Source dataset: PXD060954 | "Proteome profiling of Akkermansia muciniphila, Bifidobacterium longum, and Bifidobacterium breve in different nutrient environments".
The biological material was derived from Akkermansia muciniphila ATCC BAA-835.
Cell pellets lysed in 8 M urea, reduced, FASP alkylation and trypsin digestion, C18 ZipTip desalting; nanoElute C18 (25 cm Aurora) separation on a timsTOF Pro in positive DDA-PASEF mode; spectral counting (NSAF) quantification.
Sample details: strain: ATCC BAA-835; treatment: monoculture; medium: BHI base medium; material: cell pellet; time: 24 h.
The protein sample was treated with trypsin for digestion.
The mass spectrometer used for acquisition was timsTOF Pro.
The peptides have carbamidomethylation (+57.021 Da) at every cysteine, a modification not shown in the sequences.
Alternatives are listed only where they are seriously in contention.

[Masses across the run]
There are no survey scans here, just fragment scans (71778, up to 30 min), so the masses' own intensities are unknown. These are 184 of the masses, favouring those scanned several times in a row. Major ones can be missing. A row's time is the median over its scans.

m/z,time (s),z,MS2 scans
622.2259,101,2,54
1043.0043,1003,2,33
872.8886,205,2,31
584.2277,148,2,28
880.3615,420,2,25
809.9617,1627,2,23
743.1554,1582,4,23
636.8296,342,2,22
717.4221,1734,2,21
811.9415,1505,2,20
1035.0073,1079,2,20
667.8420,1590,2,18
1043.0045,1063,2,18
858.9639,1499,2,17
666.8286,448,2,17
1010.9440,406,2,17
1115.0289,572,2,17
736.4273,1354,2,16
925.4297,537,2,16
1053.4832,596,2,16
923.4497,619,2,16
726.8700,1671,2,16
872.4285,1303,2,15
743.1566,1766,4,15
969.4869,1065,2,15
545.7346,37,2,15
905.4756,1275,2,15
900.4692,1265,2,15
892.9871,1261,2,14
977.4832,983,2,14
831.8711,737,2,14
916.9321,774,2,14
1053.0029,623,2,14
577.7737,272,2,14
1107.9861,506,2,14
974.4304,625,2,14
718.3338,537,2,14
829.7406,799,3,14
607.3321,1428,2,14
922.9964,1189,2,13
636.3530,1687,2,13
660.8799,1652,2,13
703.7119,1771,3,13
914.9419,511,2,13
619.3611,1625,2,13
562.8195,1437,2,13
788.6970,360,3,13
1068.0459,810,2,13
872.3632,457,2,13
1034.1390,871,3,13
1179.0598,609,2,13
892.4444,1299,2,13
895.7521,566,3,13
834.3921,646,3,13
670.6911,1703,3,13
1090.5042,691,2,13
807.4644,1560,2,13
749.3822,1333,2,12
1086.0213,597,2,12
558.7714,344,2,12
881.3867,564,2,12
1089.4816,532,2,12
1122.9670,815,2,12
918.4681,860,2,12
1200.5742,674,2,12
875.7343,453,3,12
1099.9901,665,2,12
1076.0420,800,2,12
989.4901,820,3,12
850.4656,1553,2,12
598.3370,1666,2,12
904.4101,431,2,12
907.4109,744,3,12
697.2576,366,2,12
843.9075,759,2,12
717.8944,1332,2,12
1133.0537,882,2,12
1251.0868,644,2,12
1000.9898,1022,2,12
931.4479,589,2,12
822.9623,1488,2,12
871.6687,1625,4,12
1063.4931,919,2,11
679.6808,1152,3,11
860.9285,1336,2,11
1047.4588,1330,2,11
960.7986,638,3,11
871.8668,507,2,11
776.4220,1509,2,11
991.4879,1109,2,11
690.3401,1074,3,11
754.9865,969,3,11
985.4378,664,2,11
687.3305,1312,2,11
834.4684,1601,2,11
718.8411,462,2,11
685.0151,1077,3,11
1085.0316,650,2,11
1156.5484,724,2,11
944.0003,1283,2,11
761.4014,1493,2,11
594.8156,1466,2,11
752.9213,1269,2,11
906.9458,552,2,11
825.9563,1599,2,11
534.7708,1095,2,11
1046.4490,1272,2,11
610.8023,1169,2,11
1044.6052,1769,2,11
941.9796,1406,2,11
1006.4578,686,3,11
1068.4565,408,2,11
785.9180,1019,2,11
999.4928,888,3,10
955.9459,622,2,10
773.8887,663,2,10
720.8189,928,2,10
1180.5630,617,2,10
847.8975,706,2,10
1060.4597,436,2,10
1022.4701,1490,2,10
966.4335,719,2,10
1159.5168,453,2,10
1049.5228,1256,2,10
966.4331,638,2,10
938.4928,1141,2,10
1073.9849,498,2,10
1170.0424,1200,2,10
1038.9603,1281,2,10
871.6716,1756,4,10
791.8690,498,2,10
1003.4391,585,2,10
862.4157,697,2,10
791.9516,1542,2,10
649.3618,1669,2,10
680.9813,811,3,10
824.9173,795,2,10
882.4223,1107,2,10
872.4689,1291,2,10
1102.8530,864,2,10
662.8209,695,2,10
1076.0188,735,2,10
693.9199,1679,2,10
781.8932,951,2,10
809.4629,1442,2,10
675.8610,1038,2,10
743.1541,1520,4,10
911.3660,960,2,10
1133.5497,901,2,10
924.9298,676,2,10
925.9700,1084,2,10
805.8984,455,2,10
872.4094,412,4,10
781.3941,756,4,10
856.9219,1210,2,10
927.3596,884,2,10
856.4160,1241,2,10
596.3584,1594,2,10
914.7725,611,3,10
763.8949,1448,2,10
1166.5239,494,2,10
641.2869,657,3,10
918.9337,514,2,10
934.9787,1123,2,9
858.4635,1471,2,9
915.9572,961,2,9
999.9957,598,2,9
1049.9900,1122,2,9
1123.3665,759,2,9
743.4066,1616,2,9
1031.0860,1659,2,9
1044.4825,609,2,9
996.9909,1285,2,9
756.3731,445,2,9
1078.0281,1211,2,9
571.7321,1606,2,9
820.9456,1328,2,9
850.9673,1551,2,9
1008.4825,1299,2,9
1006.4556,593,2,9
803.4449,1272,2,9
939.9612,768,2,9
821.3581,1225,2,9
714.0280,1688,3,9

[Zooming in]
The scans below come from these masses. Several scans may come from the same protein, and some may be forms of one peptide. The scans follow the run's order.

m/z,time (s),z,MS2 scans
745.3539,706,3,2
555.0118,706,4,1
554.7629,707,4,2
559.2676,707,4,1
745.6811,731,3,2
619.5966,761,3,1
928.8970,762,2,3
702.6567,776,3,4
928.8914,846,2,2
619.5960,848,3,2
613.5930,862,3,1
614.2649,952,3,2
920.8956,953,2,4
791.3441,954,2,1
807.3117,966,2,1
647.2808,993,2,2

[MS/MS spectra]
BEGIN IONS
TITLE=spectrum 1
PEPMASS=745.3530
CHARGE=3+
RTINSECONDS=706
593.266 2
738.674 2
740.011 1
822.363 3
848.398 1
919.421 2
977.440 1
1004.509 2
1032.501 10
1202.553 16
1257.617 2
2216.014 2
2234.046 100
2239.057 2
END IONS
Annotation: y7 at 848.398 | y8 +E at 977.440 | y10 +PQ at 1202.553 | b8 at 822.363 | b9 +P at 919.421 | b10 +I at 1032.501 | b12 +PQ at 1257.617 | y10-NH3++ at 593.266 | a10 at 1004.509 | precursor at 2234.046
Best hit: KGCNHGPAPIPQEGNWTQSR
Conf.: 0.90

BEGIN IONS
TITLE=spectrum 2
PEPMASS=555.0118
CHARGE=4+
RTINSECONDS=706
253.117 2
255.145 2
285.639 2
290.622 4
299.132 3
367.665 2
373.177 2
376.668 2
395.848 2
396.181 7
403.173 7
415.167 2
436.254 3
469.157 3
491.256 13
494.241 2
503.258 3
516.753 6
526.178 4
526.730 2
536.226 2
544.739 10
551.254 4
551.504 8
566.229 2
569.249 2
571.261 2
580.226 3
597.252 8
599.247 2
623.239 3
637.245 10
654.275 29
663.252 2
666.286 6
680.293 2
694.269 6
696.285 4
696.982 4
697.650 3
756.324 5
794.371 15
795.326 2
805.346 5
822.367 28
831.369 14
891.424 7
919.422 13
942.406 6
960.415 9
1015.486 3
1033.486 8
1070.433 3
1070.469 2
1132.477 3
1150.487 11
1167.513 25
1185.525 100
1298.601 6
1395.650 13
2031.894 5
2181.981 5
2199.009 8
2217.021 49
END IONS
Relative to scan 1, this peptide measures about 17.02 Da lighter. The peaks in common include scan 1's b8 and b9. Moved by the same mass: that scan's y7 to 831.369, y8 to 960.415, y10 to 1185.525.
Annotation: y4 at 491.256 | y7 +GN(-nh3)W at 831.369 | y8 +E at 960.415 | y9++ +Q at 544.739 | y10 +P at 1185.525 | y11 +I at 1298.601 | y12 +P at 1395.650 | y18 at 2031.894 | y19+++ +G at 696.982 | b5 at 597.252 | b5++ at 299.132 | b6 +G at 654.275 | b8 +PA at 822.367 | b9 +P at 919.422 | b10++ +I at 516.753 | y3-NH3 at 373.177 | y8-H2O at 942.406 | y9-H2O at 1070.469 | y9-NH3++ at 536.226 | y10-H2O at 1167.513 | b5-NH3 at 580.226 | b5-NH3++ at 290.622 | b6-NH3 at 637.245 | b8-NH3 at 805.346 | b8-NH3++ at 403.173 | b10-NH3 at 1015.486 | a8 at 794.371 | a9 at 891.424 | precursor at 2217.021 | int(PIPQ) at 436.254 | int(GCNH) at 469.157
Best hit: KGCNHGPAPIPQEGN(-nh3)WTQSR
Conf.: 0.70

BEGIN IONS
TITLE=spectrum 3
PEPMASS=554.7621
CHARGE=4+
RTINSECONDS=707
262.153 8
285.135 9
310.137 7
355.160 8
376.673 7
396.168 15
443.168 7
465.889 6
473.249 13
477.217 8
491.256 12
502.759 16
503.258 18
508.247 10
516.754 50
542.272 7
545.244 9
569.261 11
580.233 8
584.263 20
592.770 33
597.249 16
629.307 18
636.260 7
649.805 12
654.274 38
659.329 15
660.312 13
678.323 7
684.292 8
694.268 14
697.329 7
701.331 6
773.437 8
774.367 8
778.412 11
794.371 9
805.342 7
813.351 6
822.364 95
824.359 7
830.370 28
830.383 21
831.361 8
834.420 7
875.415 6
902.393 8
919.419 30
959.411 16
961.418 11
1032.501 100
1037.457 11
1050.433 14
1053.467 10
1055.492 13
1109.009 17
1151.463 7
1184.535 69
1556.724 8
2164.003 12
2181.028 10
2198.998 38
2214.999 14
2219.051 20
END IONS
Relative to scan 1, this peptide measures about 18.02 Da lighter. The peaks in common include that scan's b8, b9 and b10. Shifted by that mass: that scan's y7 to 830.383, y10 to 1184.535.
Annotation: y2 +SR at 262.153 | y4 +T(-h2o)Q at 473.249 | y5 +W at 659.329 | y7 +GN at 830.383 | y10 +PQE at 1184.535 | y10++ at 592.770 | b5 at 597.249 | b6 +G at 654.274 | b8 +PA at 822.364 | b9 +P at 919.419 | b10 +I at 1032.501 | b10++ at 516.754 | b12++ +PQ at 629.307 | y7-NH3 at 813.351 | y10-NH3++ at 584.263 | b4-NH3 at 443.168 | b5-NH3 at 580.233 | b6-H2O at 636.260 | b8-NH3 at 805.342 | b9-NH3 at 902.393 | b10-NH3++ at 508.247 | a5 at 569.261 | a8 at 794.371 | int(PQE) at 355.160
Best hit: KGCNHGPAPIPQEGNWT(-h2o)QSR
Conf.: 0.60
Not ruled out: KGCNHGPAPIPQEGNWTQS(-h2o)R 0.10
The doubt is over which residue is modified.

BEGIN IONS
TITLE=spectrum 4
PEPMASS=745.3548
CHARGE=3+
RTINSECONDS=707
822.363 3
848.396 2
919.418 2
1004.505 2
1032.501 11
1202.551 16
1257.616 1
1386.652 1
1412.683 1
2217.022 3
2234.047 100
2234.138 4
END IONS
Same precursor as scan 1 and at about the same time. Shared peaks include scan 1's b8, b9, b10, b12, y7 and y10.
Annotation: y7 at 848.396 | y10 +PQE at 1202.551 | y12 +PI at 1412.683 | b8 at 822.363 | b9 +P at 919.418 | b10 +I at 1032.501 | b12 +PQ at 1257.616 | b13 +E at 1386.652 | a10 at 1004.505 | precursor at 2234.047
Best hit: KGCNHGPAPIPQEGNWTQSR
Conf.: 0.90

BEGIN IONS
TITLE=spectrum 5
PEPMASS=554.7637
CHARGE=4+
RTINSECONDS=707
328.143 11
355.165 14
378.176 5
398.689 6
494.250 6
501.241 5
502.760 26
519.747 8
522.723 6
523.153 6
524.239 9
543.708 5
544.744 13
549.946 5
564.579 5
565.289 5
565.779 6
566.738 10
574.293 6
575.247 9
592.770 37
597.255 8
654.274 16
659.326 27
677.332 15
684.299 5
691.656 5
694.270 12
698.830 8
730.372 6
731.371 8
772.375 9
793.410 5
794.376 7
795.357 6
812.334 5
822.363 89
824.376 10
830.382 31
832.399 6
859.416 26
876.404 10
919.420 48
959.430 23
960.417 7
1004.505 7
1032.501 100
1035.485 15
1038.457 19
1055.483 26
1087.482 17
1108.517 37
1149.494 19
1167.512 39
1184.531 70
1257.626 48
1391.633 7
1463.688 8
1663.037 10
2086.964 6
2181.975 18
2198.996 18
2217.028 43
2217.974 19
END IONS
Annotation: y5 at 659.326 | y7 +GN at 830.382 | y8 +E at 959.430 | y9 +Q at 1087.482 | y10 +P at 1184.531 | y10++ at 592.770 | b5 at 597.255 | b6 +G at 654.274 | b8 +PA at 822.363 | b9 +P at 919.420 | b10 +I at 1032.501 | b11++ +P at 565.289 | b12 +Q at 1257.626 | y6-H2O++ at 378.176 | y10-NH3 at 1167.512 | y19-H2O++ at 1035.485 | b3-H2O at 328.143 | a10 at 1004.505 | precursor++ at 1108.517
Best hit: KGCNHGPAPIPQEGNWTQS(-h2o)R
Conf.: 0.25
Not ruled out: KGCNHGPAPIPQEGNWT(-h2o)QSR 0.10
The doubt is over which residue is modified.

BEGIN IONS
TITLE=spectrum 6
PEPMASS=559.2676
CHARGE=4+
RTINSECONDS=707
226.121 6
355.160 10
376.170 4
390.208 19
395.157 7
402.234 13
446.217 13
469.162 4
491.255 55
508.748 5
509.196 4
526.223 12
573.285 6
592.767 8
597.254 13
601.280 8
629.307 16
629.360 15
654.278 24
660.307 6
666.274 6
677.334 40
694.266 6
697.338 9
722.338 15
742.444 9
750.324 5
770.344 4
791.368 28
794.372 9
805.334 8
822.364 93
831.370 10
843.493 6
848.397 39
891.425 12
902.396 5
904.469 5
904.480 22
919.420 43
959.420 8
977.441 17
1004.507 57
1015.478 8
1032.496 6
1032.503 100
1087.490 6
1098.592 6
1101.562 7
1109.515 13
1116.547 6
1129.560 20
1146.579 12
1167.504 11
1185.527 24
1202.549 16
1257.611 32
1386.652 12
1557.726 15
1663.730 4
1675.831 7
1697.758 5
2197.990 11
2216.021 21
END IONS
The same neutral mass as scan 4, in a different charge state and at about the same time. Shared peaks include scan 4's b8, b9, b10, b12, b13, y7 and y10.
Annotation: y3 +QSR at 390.208 | y4 +T at 491.255 | y5 +W at 677.334 | y6 +N at 791.368 | y7 +G at 848.397 | y8 +E at 977.441 | y10 +PQ at 1202.549 | b5 at 597.254 | b6 +G at 654.278 | b7++ +P at 376.170 | b8 +A at 822.364 | b9 +P at 919.420 | b10 +I at 1032.503 | b11 +P at 1129.560 | b12 +Q at 1257.611 | b12++ at 629.307 | b13 +E at 1386.652 | b14++ +G at 722.338 | b15 +N at 1557.726 | y5-NH3 at 660.307 | y7-NH3 at 831.370 | y8-H2O at 959.420 | y9-H2O at 1087.490 | y10-NH3 at 1185.527 | y10-H2O++ at 592.767 | b8-NH3 at 805.334 | b9-NH3 at 902.396 | b10-NH3 at 1015.478 | a8 at 794.372 | a9 at 891.425 | a10 at 1004.507 | a11 at 1101.562 | int(PQE) at 355.160 | int(GCNH) at 469.162 | int(PQEGN) at 526.223
Best hit: KGCNHGPAPIPQEGNWTQSR
Conf.: 0.99
Another precursor seems to contribute: TGNTINIPASK, charge 2, m/z 558.30; its peaks: y4 at 402.234 | y6 at 629.360 | y7 at 742.444 | y8 at 843.493

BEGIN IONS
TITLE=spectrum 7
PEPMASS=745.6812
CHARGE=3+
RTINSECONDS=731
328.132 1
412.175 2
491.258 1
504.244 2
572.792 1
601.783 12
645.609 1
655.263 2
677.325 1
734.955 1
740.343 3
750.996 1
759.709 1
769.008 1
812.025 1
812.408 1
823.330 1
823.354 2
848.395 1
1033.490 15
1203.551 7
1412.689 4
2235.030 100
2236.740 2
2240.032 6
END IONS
Compared with scan 4, this peptide measures about 0.98 Da heavier. Shared peaks include scan 4's y7 and y12. Shifted by that mass: scan 4's b8 to 823.354, b10 to 1033.490.
Annotation: y4 at 491.258 | y5 +W at 677.325 | y7 +GN at 848.395 | y10++ +PQE at 601.783 | y12 +PI at 1412.689 | b6 at 655.263 | b6++ at 328.132 | b8 +PA at 823.354 | b8++ at 412.175 | b10 +PI at 1033.490 | precursor at 2235.030
Best hit: KGCN(deam)HGPAPIPQEGNWTQSR
Conf.: 0.80

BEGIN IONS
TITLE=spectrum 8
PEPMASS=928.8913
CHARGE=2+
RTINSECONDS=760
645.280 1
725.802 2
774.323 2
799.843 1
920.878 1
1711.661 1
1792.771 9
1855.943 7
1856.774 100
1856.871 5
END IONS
Annotation: y11++ at 725.802 | b5 at 645.280 | b6 +E at 774.323 | precursor at 1856.774
Best hit: MQFTHEIEQM(ox)CCVK
Conf.: 0.60

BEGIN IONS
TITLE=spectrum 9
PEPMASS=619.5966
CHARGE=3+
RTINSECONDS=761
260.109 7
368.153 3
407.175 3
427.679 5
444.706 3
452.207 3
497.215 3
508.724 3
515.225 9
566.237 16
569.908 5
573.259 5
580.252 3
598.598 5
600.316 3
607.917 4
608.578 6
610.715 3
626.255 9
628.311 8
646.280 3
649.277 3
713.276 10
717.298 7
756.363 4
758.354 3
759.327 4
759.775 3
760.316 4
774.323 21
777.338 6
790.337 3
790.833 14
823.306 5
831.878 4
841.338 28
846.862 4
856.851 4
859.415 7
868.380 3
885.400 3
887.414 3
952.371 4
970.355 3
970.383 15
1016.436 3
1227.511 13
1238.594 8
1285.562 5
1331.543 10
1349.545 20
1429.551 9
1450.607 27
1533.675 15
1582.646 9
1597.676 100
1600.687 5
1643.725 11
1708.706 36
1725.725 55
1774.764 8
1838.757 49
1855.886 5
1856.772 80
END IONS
Annotation: y4 at 566.237 | y5 +M(ox) at 713.276 | y6 +Q at 841.338 | y7 +E at 970.383 | y10 +HEI at 1349.545 | y11 +T at 1450.607 | y12 +F at 1597.676 | y13 +Q at 1725.725 | b2 +MQ at 260.109 | b3 +F at 407.175 | b6 +THE at 774.323 | b7 +I at 887.414 | b8 +E at 1016.436 | b8++ at 508.724 | b10++ +QM(ox) at 646.280 | y5-CH4SO at 649.277 | y6-CH4SO at 777.338 | y7-H2O at 952.371 | y10-CH4SO at 1285.562 | y10-H2O at 1331.543 | y12-CH4SO at 1533.675 | y12-H2O++ at 790.337 | y12-NH3++ at 790.833 | y13-NH3 at 1708.706 | b11-H2O++ at 717.298 | a7 at 859.415 | precursor at 1856.772 | int(THE) at 368.153 | int(FTHE) at 515.225
Best hit: MQFTHEIEQM(ox)CCVK
Conf.: 0.99

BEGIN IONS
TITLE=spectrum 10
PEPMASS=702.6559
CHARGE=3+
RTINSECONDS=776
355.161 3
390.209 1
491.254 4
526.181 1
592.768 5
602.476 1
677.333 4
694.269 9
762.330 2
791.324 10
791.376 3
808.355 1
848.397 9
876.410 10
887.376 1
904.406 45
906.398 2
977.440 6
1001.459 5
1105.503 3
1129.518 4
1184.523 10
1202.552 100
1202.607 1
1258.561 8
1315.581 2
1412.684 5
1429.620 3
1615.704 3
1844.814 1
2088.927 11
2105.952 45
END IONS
Compared with scan 1, the neutral mass is about 128.09 Da lighter. Shared peaks include scan 1's y7, y8 and y10. Shifted by that mass: that scan's b8 to 694.269 (b7 here), b9 to 791.324 (b8 here), b10 to 904.406 (b9 here), b12 to 1129.518 (b11 here).
Annotation: y3 +QSR at 390.209 | y4 +T at 491.254 | y5 +W at 677.333 | y6 +N at 791.376 | y7 +G at 848.397 | y8 +E at 977.440 | y9 +Q at 1105.503 | y10 +P at 1202.552 | y12 +PI at 1412.684 | b5 at 526.181 | b7 +PA at 694.269 | b8 +P at 791.324 | b9 +I at 904.406 | b10 +P at 1001.459 | b11 +Q at 1129.518 | b12 +E at 1258.561 | b13 +G at 1315.581 | b14 +N at 1429.620 | b15 +W at 1615.704 | b15++ at 808.355 | b17 +TQ at 1844.814 | y10-H2O++ at 592.768 | b9-NH3 at 887.376 | a9 at 876.410 | precursor at 2105.952 | int(PQE) at 355.161
Best hit: GCNHGPAPIPQEGNWTQSR
Conf.: 0.99

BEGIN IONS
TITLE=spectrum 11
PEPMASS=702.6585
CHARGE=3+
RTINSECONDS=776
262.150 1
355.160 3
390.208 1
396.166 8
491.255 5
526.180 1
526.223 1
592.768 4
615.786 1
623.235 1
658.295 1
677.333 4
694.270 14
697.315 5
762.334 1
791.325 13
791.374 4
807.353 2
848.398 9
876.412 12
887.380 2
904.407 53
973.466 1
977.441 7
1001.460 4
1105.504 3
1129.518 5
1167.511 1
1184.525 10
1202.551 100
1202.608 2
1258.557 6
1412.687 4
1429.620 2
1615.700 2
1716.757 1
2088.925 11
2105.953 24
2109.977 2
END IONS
Same precursor as scan 10 and at about the same time. Shared peaks include scan 10's y4, y5, y6, y7, y8, y9, y10 and y12.
Annotation: y2 +SR at 262.150 | y3 +Q at 390.208 | y4 +T at 491.255 | y5 +W at 677.333 | y6 +N at 791.374 | y7 +G at 848.398 | y8 +E at 977.441 | y9 +Q at 1105.504 | y10 +P at 1202.551 | y12 +PI at 1412.687 | b5 at 526.180 | b6 +P at 623.235 | b7 +A at 694.270 | b8 +P at 791.325 | b8++ at 396.166 | b9 +I at 904.407 | b10 +P at 1001.460 | b11 +Q at 1129.518 | b12 +E at 1258.557 | b13++ +G at 658.295 | b14 +N at 1429.620 | b15 +W at 1615.700 | b16 +T at 1716.757 | y10-H2O++ at 592.768 | b9-NH3 at 887.380 | a9 at 876.412 | a10 at 973.466 | precursor at 2105.953 | int(PQE) at 355.160 | int(PQEGN) at 526.223
Best hit: GCNHGPAPIPQEGNWTQSR
Conf.: 0.99

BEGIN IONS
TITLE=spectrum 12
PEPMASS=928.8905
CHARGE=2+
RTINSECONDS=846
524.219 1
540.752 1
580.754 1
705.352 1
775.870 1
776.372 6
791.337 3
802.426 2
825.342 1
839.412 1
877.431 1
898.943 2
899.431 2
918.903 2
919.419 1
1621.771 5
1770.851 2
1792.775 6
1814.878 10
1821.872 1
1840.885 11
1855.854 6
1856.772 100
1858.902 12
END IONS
Annotation: y6 at 825.342 | y12++ at 791.337 | b4 at 524.219 | b9++ at 580.754 | precursor at 1856.772
Best hit: M(ox)QFTHEIEQMCCVK
Conf.: 0.90

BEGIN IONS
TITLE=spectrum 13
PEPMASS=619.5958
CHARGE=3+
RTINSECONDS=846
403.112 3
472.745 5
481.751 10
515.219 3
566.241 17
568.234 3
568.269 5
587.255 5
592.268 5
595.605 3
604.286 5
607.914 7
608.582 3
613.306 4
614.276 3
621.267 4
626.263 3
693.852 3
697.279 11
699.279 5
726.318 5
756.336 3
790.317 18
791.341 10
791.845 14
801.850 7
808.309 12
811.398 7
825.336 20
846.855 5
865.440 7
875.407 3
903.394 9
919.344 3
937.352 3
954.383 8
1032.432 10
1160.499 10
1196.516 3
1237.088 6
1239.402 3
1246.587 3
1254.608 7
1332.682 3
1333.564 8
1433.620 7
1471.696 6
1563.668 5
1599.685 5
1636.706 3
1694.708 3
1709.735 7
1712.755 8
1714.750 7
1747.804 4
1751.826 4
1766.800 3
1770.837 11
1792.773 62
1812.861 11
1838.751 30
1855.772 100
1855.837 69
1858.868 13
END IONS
Annotation: y4 at 566.241 | y5 +M at 697.279 | y6 +Q at 825.336 | y7 +E at 954.383 | y9 +EI at 1196.516 | y10 +H at 1333.564 | y12++ +FT at 791.341 | y13 +Q at 1709.735 | b6 at 790.317 | b7 +I at 903.394 | b8 +E at 1032.432 | b9 +Q at 1160.499 | y6-NH3 at 808.309 | y7-NH3 at 937.352 | y12-H2O at 1563.668 | y13-NH3++ at 846.855 | b6-CH4SO at 726.318 | a7 at 875.407 | int(FTHE) at 515.219 | y12++ M+1 at 791.845
Best hit: M(ox)QFTHEIEQMCCVK
Conf.: 0.99

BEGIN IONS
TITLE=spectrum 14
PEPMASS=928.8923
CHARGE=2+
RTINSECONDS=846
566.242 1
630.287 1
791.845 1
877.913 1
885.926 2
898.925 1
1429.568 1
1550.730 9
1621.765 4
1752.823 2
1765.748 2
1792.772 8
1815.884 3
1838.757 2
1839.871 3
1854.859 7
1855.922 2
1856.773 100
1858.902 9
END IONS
Annotation: y4 at 566.242 | precursor at 1856.773
Best hit: M(ox)QFTHEIEQMCCVK
Conf.: 0.45
Not ruled out: MQFTHEIEQM(ox)CCVK 0.15
The doubt is over which residue is modified.

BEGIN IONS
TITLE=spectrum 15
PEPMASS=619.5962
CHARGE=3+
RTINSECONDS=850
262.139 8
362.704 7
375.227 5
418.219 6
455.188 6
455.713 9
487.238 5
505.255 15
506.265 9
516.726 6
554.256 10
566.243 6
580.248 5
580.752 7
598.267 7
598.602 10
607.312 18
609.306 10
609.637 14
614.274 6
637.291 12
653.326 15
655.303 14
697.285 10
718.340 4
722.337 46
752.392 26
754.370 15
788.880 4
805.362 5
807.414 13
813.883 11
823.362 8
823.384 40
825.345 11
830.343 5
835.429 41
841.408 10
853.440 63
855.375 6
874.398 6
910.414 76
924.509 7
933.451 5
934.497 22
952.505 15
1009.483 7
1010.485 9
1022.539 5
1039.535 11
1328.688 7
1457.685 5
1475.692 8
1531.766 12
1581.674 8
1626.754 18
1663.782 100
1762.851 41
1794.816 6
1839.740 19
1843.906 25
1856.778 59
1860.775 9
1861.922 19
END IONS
The same precursor as scan 13 and at about the same time. Recurring here: scan 13's y4, y5 and y6.
Annotation: y4 at 566.243 | y5 +M at 697.285 | y6 +Q at 825.345 | y12 at 1581.674 | y13++ +Q at 855.375 | b8++ at 516.726 | b9++ +Q at 580.752 | precursor-CH4SO+++ at 598.267 | precursor at 1856.778 | precursor-CH4SO+++ M+1 at 598.602
Best hit: M(ox)QFTHEIEQMCCVK
Conf.: 0.90

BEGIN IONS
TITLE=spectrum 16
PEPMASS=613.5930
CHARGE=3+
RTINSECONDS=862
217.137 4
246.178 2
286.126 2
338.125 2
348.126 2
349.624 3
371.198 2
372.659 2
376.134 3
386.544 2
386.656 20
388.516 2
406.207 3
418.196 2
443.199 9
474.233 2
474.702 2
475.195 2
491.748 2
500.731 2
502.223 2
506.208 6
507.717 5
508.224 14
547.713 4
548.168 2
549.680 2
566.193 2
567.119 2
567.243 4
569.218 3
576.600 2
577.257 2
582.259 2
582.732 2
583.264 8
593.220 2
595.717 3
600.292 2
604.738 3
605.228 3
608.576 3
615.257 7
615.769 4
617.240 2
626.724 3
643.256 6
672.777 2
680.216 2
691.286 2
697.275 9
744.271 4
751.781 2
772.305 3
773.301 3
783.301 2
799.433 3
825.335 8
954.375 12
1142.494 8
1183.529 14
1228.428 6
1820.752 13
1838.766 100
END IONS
Compared with scan 13, this peptide measures about 18.01 Da lighter. Shared peaks include that scan's y5, y6 and y7. Shifted by that mass: scan 13's b6 to 772.305, b9 to 1142.494.
Annotation: y2 +VK at 246.178 | y3 +C at 406.207 | y5 +MC at 697.275 | y6 +Q at 825.335 | y7 +E at 954.375 | b4 at 506.208 | b5 +H at 643.256 | b6 +E at 772.305 | b6++ at 386.656 | b7++ +I at 443.199 | b8++ +E at 507.717 | b9 +Q at 1142.494 | precursor at 1838.766
Best hit: M(ox)QFT(-h2o)HEIEQMCCVK
Conf.: 0.70
Not ruled out: M(ox)QFTHE(-h2o)IEQMCCVK 0.10
The doubt is over which residue is modified.

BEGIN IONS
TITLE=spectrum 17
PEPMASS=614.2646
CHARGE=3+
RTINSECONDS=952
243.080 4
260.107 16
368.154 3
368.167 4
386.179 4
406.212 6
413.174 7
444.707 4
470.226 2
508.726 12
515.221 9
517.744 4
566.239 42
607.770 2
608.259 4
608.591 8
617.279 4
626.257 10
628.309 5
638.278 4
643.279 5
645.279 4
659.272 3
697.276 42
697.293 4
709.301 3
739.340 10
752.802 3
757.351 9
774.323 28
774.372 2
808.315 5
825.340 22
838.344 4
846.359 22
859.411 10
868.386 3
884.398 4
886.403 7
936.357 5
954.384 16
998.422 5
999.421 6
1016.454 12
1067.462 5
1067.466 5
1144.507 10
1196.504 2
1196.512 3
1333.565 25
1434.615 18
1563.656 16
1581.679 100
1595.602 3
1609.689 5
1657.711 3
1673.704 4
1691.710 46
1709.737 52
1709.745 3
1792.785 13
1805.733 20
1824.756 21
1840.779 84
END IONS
Relative to scan 13, this peptide measures about 15.99 Da lighter. Shared peaks include scan 13's y4, y5, y6, y7, y9, y10 and y13. Shifted by that mass: scan 13's b6 to 774.323, b8 to 1016.454, b9 to 1144.507.
Annotation: y3 +CVK at 406.212 | y4 +C at 566.239 | y5 +M at 697.276 | y6 +Q at 825.340 | y6++ at 413.174 | y7 +E at 954.384 | y8 +I at 1067.466 | y9 +E at 1196.512 | y10 +H at 1333.565 | y11 +T at 1434.615 | y12 +F at 1581.679 | y13 +Q at 1709.745 | b2 +MQ at 260.107 | b5 +FTH at 645.279 | b6 +E at 774.323 | b8 +IE at 1016.454 | b8++ at 508.726 | b9 +Q at 1144.507 | b10++ +M at 638.278 | b12 +CC at 1595.602 | y6-NH3 at 808.315 | y12-H2O at 1563.656 | b2-NH3 at 243.080 | b8-NH3 at 999.421 | precursor-H2O+++ at 608.259 | precursor-NH3+++ at 608.591 | precursor at 1840.779 | int(THE) at 368.154 | int(FTH) at 386.179 | int(FTHE) at 515.221
Best hit: MQFTHEIEQMCCVK
Conf.: 0.99

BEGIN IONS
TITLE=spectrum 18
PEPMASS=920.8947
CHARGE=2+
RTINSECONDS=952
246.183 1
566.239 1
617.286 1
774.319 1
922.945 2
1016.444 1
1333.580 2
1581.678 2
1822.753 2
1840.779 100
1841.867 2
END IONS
Same neutral mass as scan 17, at another charge and at about the same time. Shared peaks include that scan's b6, b8, y4 and y12.
Annotation: y2 +VK at 246.183 | y4 +CC at 566.239 | y12 at 1581.678 | b6 at 774.319 | b8 +IE at 1016.444 | precursor at 1840.779
Best hit: MQFTHEIEQMCCVK
Conf.: 0.90

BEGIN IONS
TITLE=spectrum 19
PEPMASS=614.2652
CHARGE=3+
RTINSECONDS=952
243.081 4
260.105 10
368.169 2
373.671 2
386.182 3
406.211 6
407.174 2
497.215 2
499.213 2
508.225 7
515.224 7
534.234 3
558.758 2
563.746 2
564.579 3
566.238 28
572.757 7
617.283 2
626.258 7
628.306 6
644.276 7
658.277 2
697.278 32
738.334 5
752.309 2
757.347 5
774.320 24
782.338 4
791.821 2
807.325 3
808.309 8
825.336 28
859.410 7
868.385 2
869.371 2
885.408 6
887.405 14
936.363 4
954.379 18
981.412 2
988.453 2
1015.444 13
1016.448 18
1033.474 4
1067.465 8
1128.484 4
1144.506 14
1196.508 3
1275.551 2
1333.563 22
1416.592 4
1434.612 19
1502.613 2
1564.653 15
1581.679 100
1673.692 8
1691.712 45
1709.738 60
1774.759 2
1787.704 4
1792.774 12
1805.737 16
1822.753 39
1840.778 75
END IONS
The same neutral mass as scan 18, at another charge and at about the same time. Shared peaks include that scan's b6, b8, y4 and y12.
Annotation: y3 +CVK at 406.211 | y4 +C at 566.238 | y5 +M at 697.278 | y6 +Q at 825.336 | y7 +E at 954.379 | y8 +I at 1067.465 | y8++ at 534.234 | y9 +E at 1196.508 | y10 +H at 1333.563 | y11 +T at 1434.612 | y12 +F at 1581.679 | y13 +Q at 1709.738 | b2 +MQ at 260.105 | b3 +F at 407.174 | b4 +T at 508.225 | b6 +HE at 774.320 | b7 +I at 887.405 | b8 +E at 1016.448 | b9 +Q at 1144.506 | b9++ at 572.757 | b10 +M at 1275.551 | y6-NH3 at 808.309 | y7-H2O at 936.363 | y10-H2O++ at 658.277 | y11-H2O at 1416.592 | y12-NH3 at 1564.653 | y12-H2O++ at 782.338 | b2-NH3 at 243.081 | b9-H2O++ at 563.746 | a7 at 859.410 | a8 at 988.453 | precursor at 1840.778 | int(FTH-H2O) at 368.169 | int(FTH) at 386.182 | int(FTHE) at 515.224
Best hit: MQFTHEIEQMCCVK
Conf.: 0.99

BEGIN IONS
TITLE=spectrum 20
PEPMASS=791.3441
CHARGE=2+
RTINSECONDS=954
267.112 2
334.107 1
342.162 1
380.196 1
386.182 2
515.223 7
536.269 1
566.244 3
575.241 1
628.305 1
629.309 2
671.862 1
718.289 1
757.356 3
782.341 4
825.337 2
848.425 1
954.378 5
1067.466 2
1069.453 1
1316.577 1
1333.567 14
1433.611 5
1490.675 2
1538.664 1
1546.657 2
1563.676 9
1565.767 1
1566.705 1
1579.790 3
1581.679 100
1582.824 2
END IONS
Against scan 17, this peptide measures about 259.10 Da lighter. Shared peaks include that scan's y4, y6, y7, y8 and y10. Moved by the same mass: scan 17's b5 to 386.182 (b3 here), b6 to 515.223 (b4 here), b8 to 757.356 (b6 here).
Annotation: y4 at 566.244 | y6 +QM at 825.337 | y7 +E at 954.378 | y8 +I at 1067.466 | y10 +HE at 1333.567 | b3 +FTH at 386.182 | b4 +E at 515.223 | b5 +I at 628.305 | b6 +E at 757.356 | b11++ at 718.289 | precursor-H2O++ at 782.341 | precursor at 1581.679
Best hit: FTHEIEQMCCVK
Conf.: 0.99

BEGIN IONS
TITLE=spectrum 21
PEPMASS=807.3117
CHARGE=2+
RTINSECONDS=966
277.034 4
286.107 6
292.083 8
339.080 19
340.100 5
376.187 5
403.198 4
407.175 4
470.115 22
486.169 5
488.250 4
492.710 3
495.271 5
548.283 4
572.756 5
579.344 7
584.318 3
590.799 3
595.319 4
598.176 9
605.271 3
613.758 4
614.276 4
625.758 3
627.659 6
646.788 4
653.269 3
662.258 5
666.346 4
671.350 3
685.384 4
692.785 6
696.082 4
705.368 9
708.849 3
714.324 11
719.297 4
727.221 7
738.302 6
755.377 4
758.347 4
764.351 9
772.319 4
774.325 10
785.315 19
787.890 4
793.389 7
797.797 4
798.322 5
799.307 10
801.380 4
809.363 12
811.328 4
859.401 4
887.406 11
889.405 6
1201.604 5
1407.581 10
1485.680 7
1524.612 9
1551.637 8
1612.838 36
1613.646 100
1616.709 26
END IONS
Relative to scan 17, this peptide measures about 227.16 Da lighter. Recurring here: that scan's b6. Shifted by that mass: that scan's y4 to 339.080 (y2 here), y5 to 470.115 (y3 here), y6 to 598.176 (y4 here), y7 to 727.221 (y5 here).
Annotation: y2 +CC at 339.080 | y3 +M at 470.115 | y4 +Q at 598.176 | y5 +E at 727.221 | b3 +MQF at 407.175 | b6 +THE at 774.325 | b7 +I at 887.406 | b9++ +EQ at 572.756 | precursor-H2O++ at 798.322
Best hit: MQFTHEIEQMCC
Conf.: 0.99

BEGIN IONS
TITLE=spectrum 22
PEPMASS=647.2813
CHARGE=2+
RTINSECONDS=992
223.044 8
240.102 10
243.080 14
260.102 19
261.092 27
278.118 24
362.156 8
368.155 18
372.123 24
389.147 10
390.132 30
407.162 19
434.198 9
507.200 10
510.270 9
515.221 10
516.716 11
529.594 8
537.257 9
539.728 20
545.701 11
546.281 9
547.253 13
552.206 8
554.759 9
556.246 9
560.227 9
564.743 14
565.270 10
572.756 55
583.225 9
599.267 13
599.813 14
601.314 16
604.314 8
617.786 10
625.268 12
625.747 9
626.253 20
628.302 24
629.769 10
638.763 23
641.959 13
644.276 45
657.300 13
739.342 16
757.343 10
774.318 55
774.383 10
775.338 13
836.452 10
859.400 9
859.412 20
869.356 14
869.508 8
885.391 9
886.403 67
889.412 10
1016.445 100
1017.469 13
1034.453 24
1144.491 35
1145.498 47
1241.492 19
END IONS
Against scan 21, this peptide measures about 320.06 Da lighter. The peaks in common include scan 21's b6 and b9++. Moved by the same mass: that scan's y4 to 278.118 (y2 here), y5 to 407.162 (y3 here).
Annotation: y2 +QM at 278.118 | y3 +E at 407.162 | y8 at 1034.453 | b2 +MQ at 260.102 | b6 at 774.318 | b8 +IE at 1016.445 | b9 +Q at 1144.491 | b9++ at 572.756 | y2-NH3 at 261.092 | y3-H2O at 389.147 | y3-NH3 at 390.132 | y9-NH3 at 1145.498 | b2-NH3 at 243.080 | precursor-NH3++ at 638.763 | int(THE) at 368.155 | int(FTHE) at 515.221
Best hit: MQFTHEIEQM
Conf.: 0.98

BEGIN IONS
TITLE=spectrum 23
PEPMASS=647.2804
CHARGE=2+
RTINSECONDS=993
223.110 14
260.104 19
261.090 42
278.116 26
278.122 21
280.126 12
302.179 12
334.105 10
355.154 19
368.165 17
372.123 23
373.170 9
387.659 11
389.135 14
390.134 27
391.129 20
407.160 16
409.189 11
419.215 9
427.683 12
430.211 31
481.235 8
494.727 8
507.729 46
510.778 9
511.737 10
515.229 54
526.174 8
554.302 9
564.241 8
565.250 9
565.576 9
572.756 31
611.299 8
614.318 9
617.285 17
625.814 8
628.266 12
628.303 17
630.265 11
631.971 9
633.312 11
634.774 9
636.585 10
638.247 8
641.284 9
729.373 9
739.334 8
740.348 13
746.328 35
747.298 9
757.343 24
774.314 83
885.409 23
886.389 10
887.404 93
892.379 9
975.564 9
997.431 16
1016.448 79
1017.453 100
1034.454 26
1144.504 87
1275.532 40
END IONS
The same precursor as scan 22 and at about the same time. Shared peaks include that scan's b2, b6, b8, b9, b9++, y2, y3 and y8.
Annotation: y2 +QM at 278.116 | y3 +E at 407.160 | y8 at 1034.454 | b2 +MQ at 260.104 | b6 at 774.314 | b6++ at 387.659 | b7 +I at 887.404 | b8 +E at 1016.448 | b9 +Q at 1144.504 | b9++ at 572.756 | y2-NH3 at 261.090 | y3-NH3 at 390.134 | b9-NH3++ at 564.241 | a6 at 746.328 | int(THEI) at 481.235 | b8 M+1 at 1017.453
Best hit: MQFTHEIEQM
Conf.: 0.95

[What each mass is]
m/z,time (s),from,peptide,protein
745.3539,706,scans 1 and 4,KGCNHGPAPIPQEGNWTQSR,NIF system FeS cluster assembly NifU N-terminal domain-containing protein (B2UNK0)
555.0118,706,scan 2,KGCNHGPAPIPQEGN(-nh3)WTQSR (uncertain),"NIF system FeS cluster assembly NifU N-terminal domain-containing protein (B2UNK0), if the peptide is right"
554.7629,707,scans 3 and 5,KGCNHGPAPIPQEGNWT(-h2o)QSR (uncertain),"NIF system FeS cluster assembly NifU N-terminal domain-containing protein (B2UNK0), if the peptide is right"
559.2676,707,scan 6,KGCNHGPAPIPQEGNWTQSR,NIF system FeS cluster assembly NifU N-terminal domain-containing protein (B2UNK0)
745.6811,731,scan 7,KGCN(deam)HGPAPIPQEGNWTQSR (uncertain),"NIF system FeS cluster assembly NifU N-terminal domain-containing protein (B2UNK0), if the peptide is right"
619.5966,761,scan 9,MQFTHEIEQM(ox)CCVK,NIF system FeS cluster assembly NifU N-terminal domain-containing protein (B2UNK0)
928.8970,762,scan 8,MQFTHEIEQM(ox)CCVK (uncertain),"NIF system FeS cluster assembly NifU N-terminal domain-containing protein (B2UNK0), if the peptide is right"
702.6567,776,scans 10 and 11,GCNHGPAPIPQEGNWTQSR,NIF system FeS cluster assembly NifU N-terminal domain-containing protein (B2UNK0)
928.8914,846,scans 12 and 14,M(ox)QFTHEIEQMCCVK,NIF system FeS cluster assembly NifU N-terminal domain-containing protein (B2UNK0)
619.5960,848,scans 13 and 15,M(ox)QFTHEIEQMCCVK,NIF system FeS cluster assembly NifU N-terminal domain-containing protein (B2UNK0)
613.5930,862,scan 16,M(ox)QFT(-h2o)HEIEQMCCVK (site uncertain),NIF system FeS cluster assembly NifU N-terminal domain-containing protein (B2UNK0)
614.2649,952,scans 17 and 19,MQFTHEIEQMCCVK,NIF system FeS cluster assembly NifU N-terminal domain-containing protein (B2UNK0)
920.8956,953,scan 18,MQFTHEIEQMCCVK,NIF system FeS cluster assembly NifU N-terminal domain-containing protein (B2UNK0)
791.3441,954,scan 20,FTHEIEQMCCVK,NIF system FeS cluster assembly NifU N-terminal domain-containing protein (B2UNK0)
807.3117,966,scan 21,MQFTHEIEQMCC,NIF system FeS cluster assembly NifU N-terminal domain-containing protein (B2UNK0)
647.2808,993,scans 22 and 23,MQFTHEIEQM,NIF system FeS cluster assembly NifU N-terminal domain-containing protein (B2UNK0)

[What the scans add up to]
- Scans 1, 4, 6, 9, 10, 11, 12, 13, 15, 16, 17, 18, 19, 20, 21, 22 and 23: 6 peptides of NIF system FeS cluster assembly NifU N-terminal domain-containing protein (Amuc_1902, B2UNK0). These scans cover residues 1-34 of its 230 residues. Scans 2, 3, 5, 7, 8 and 14 may belong here too.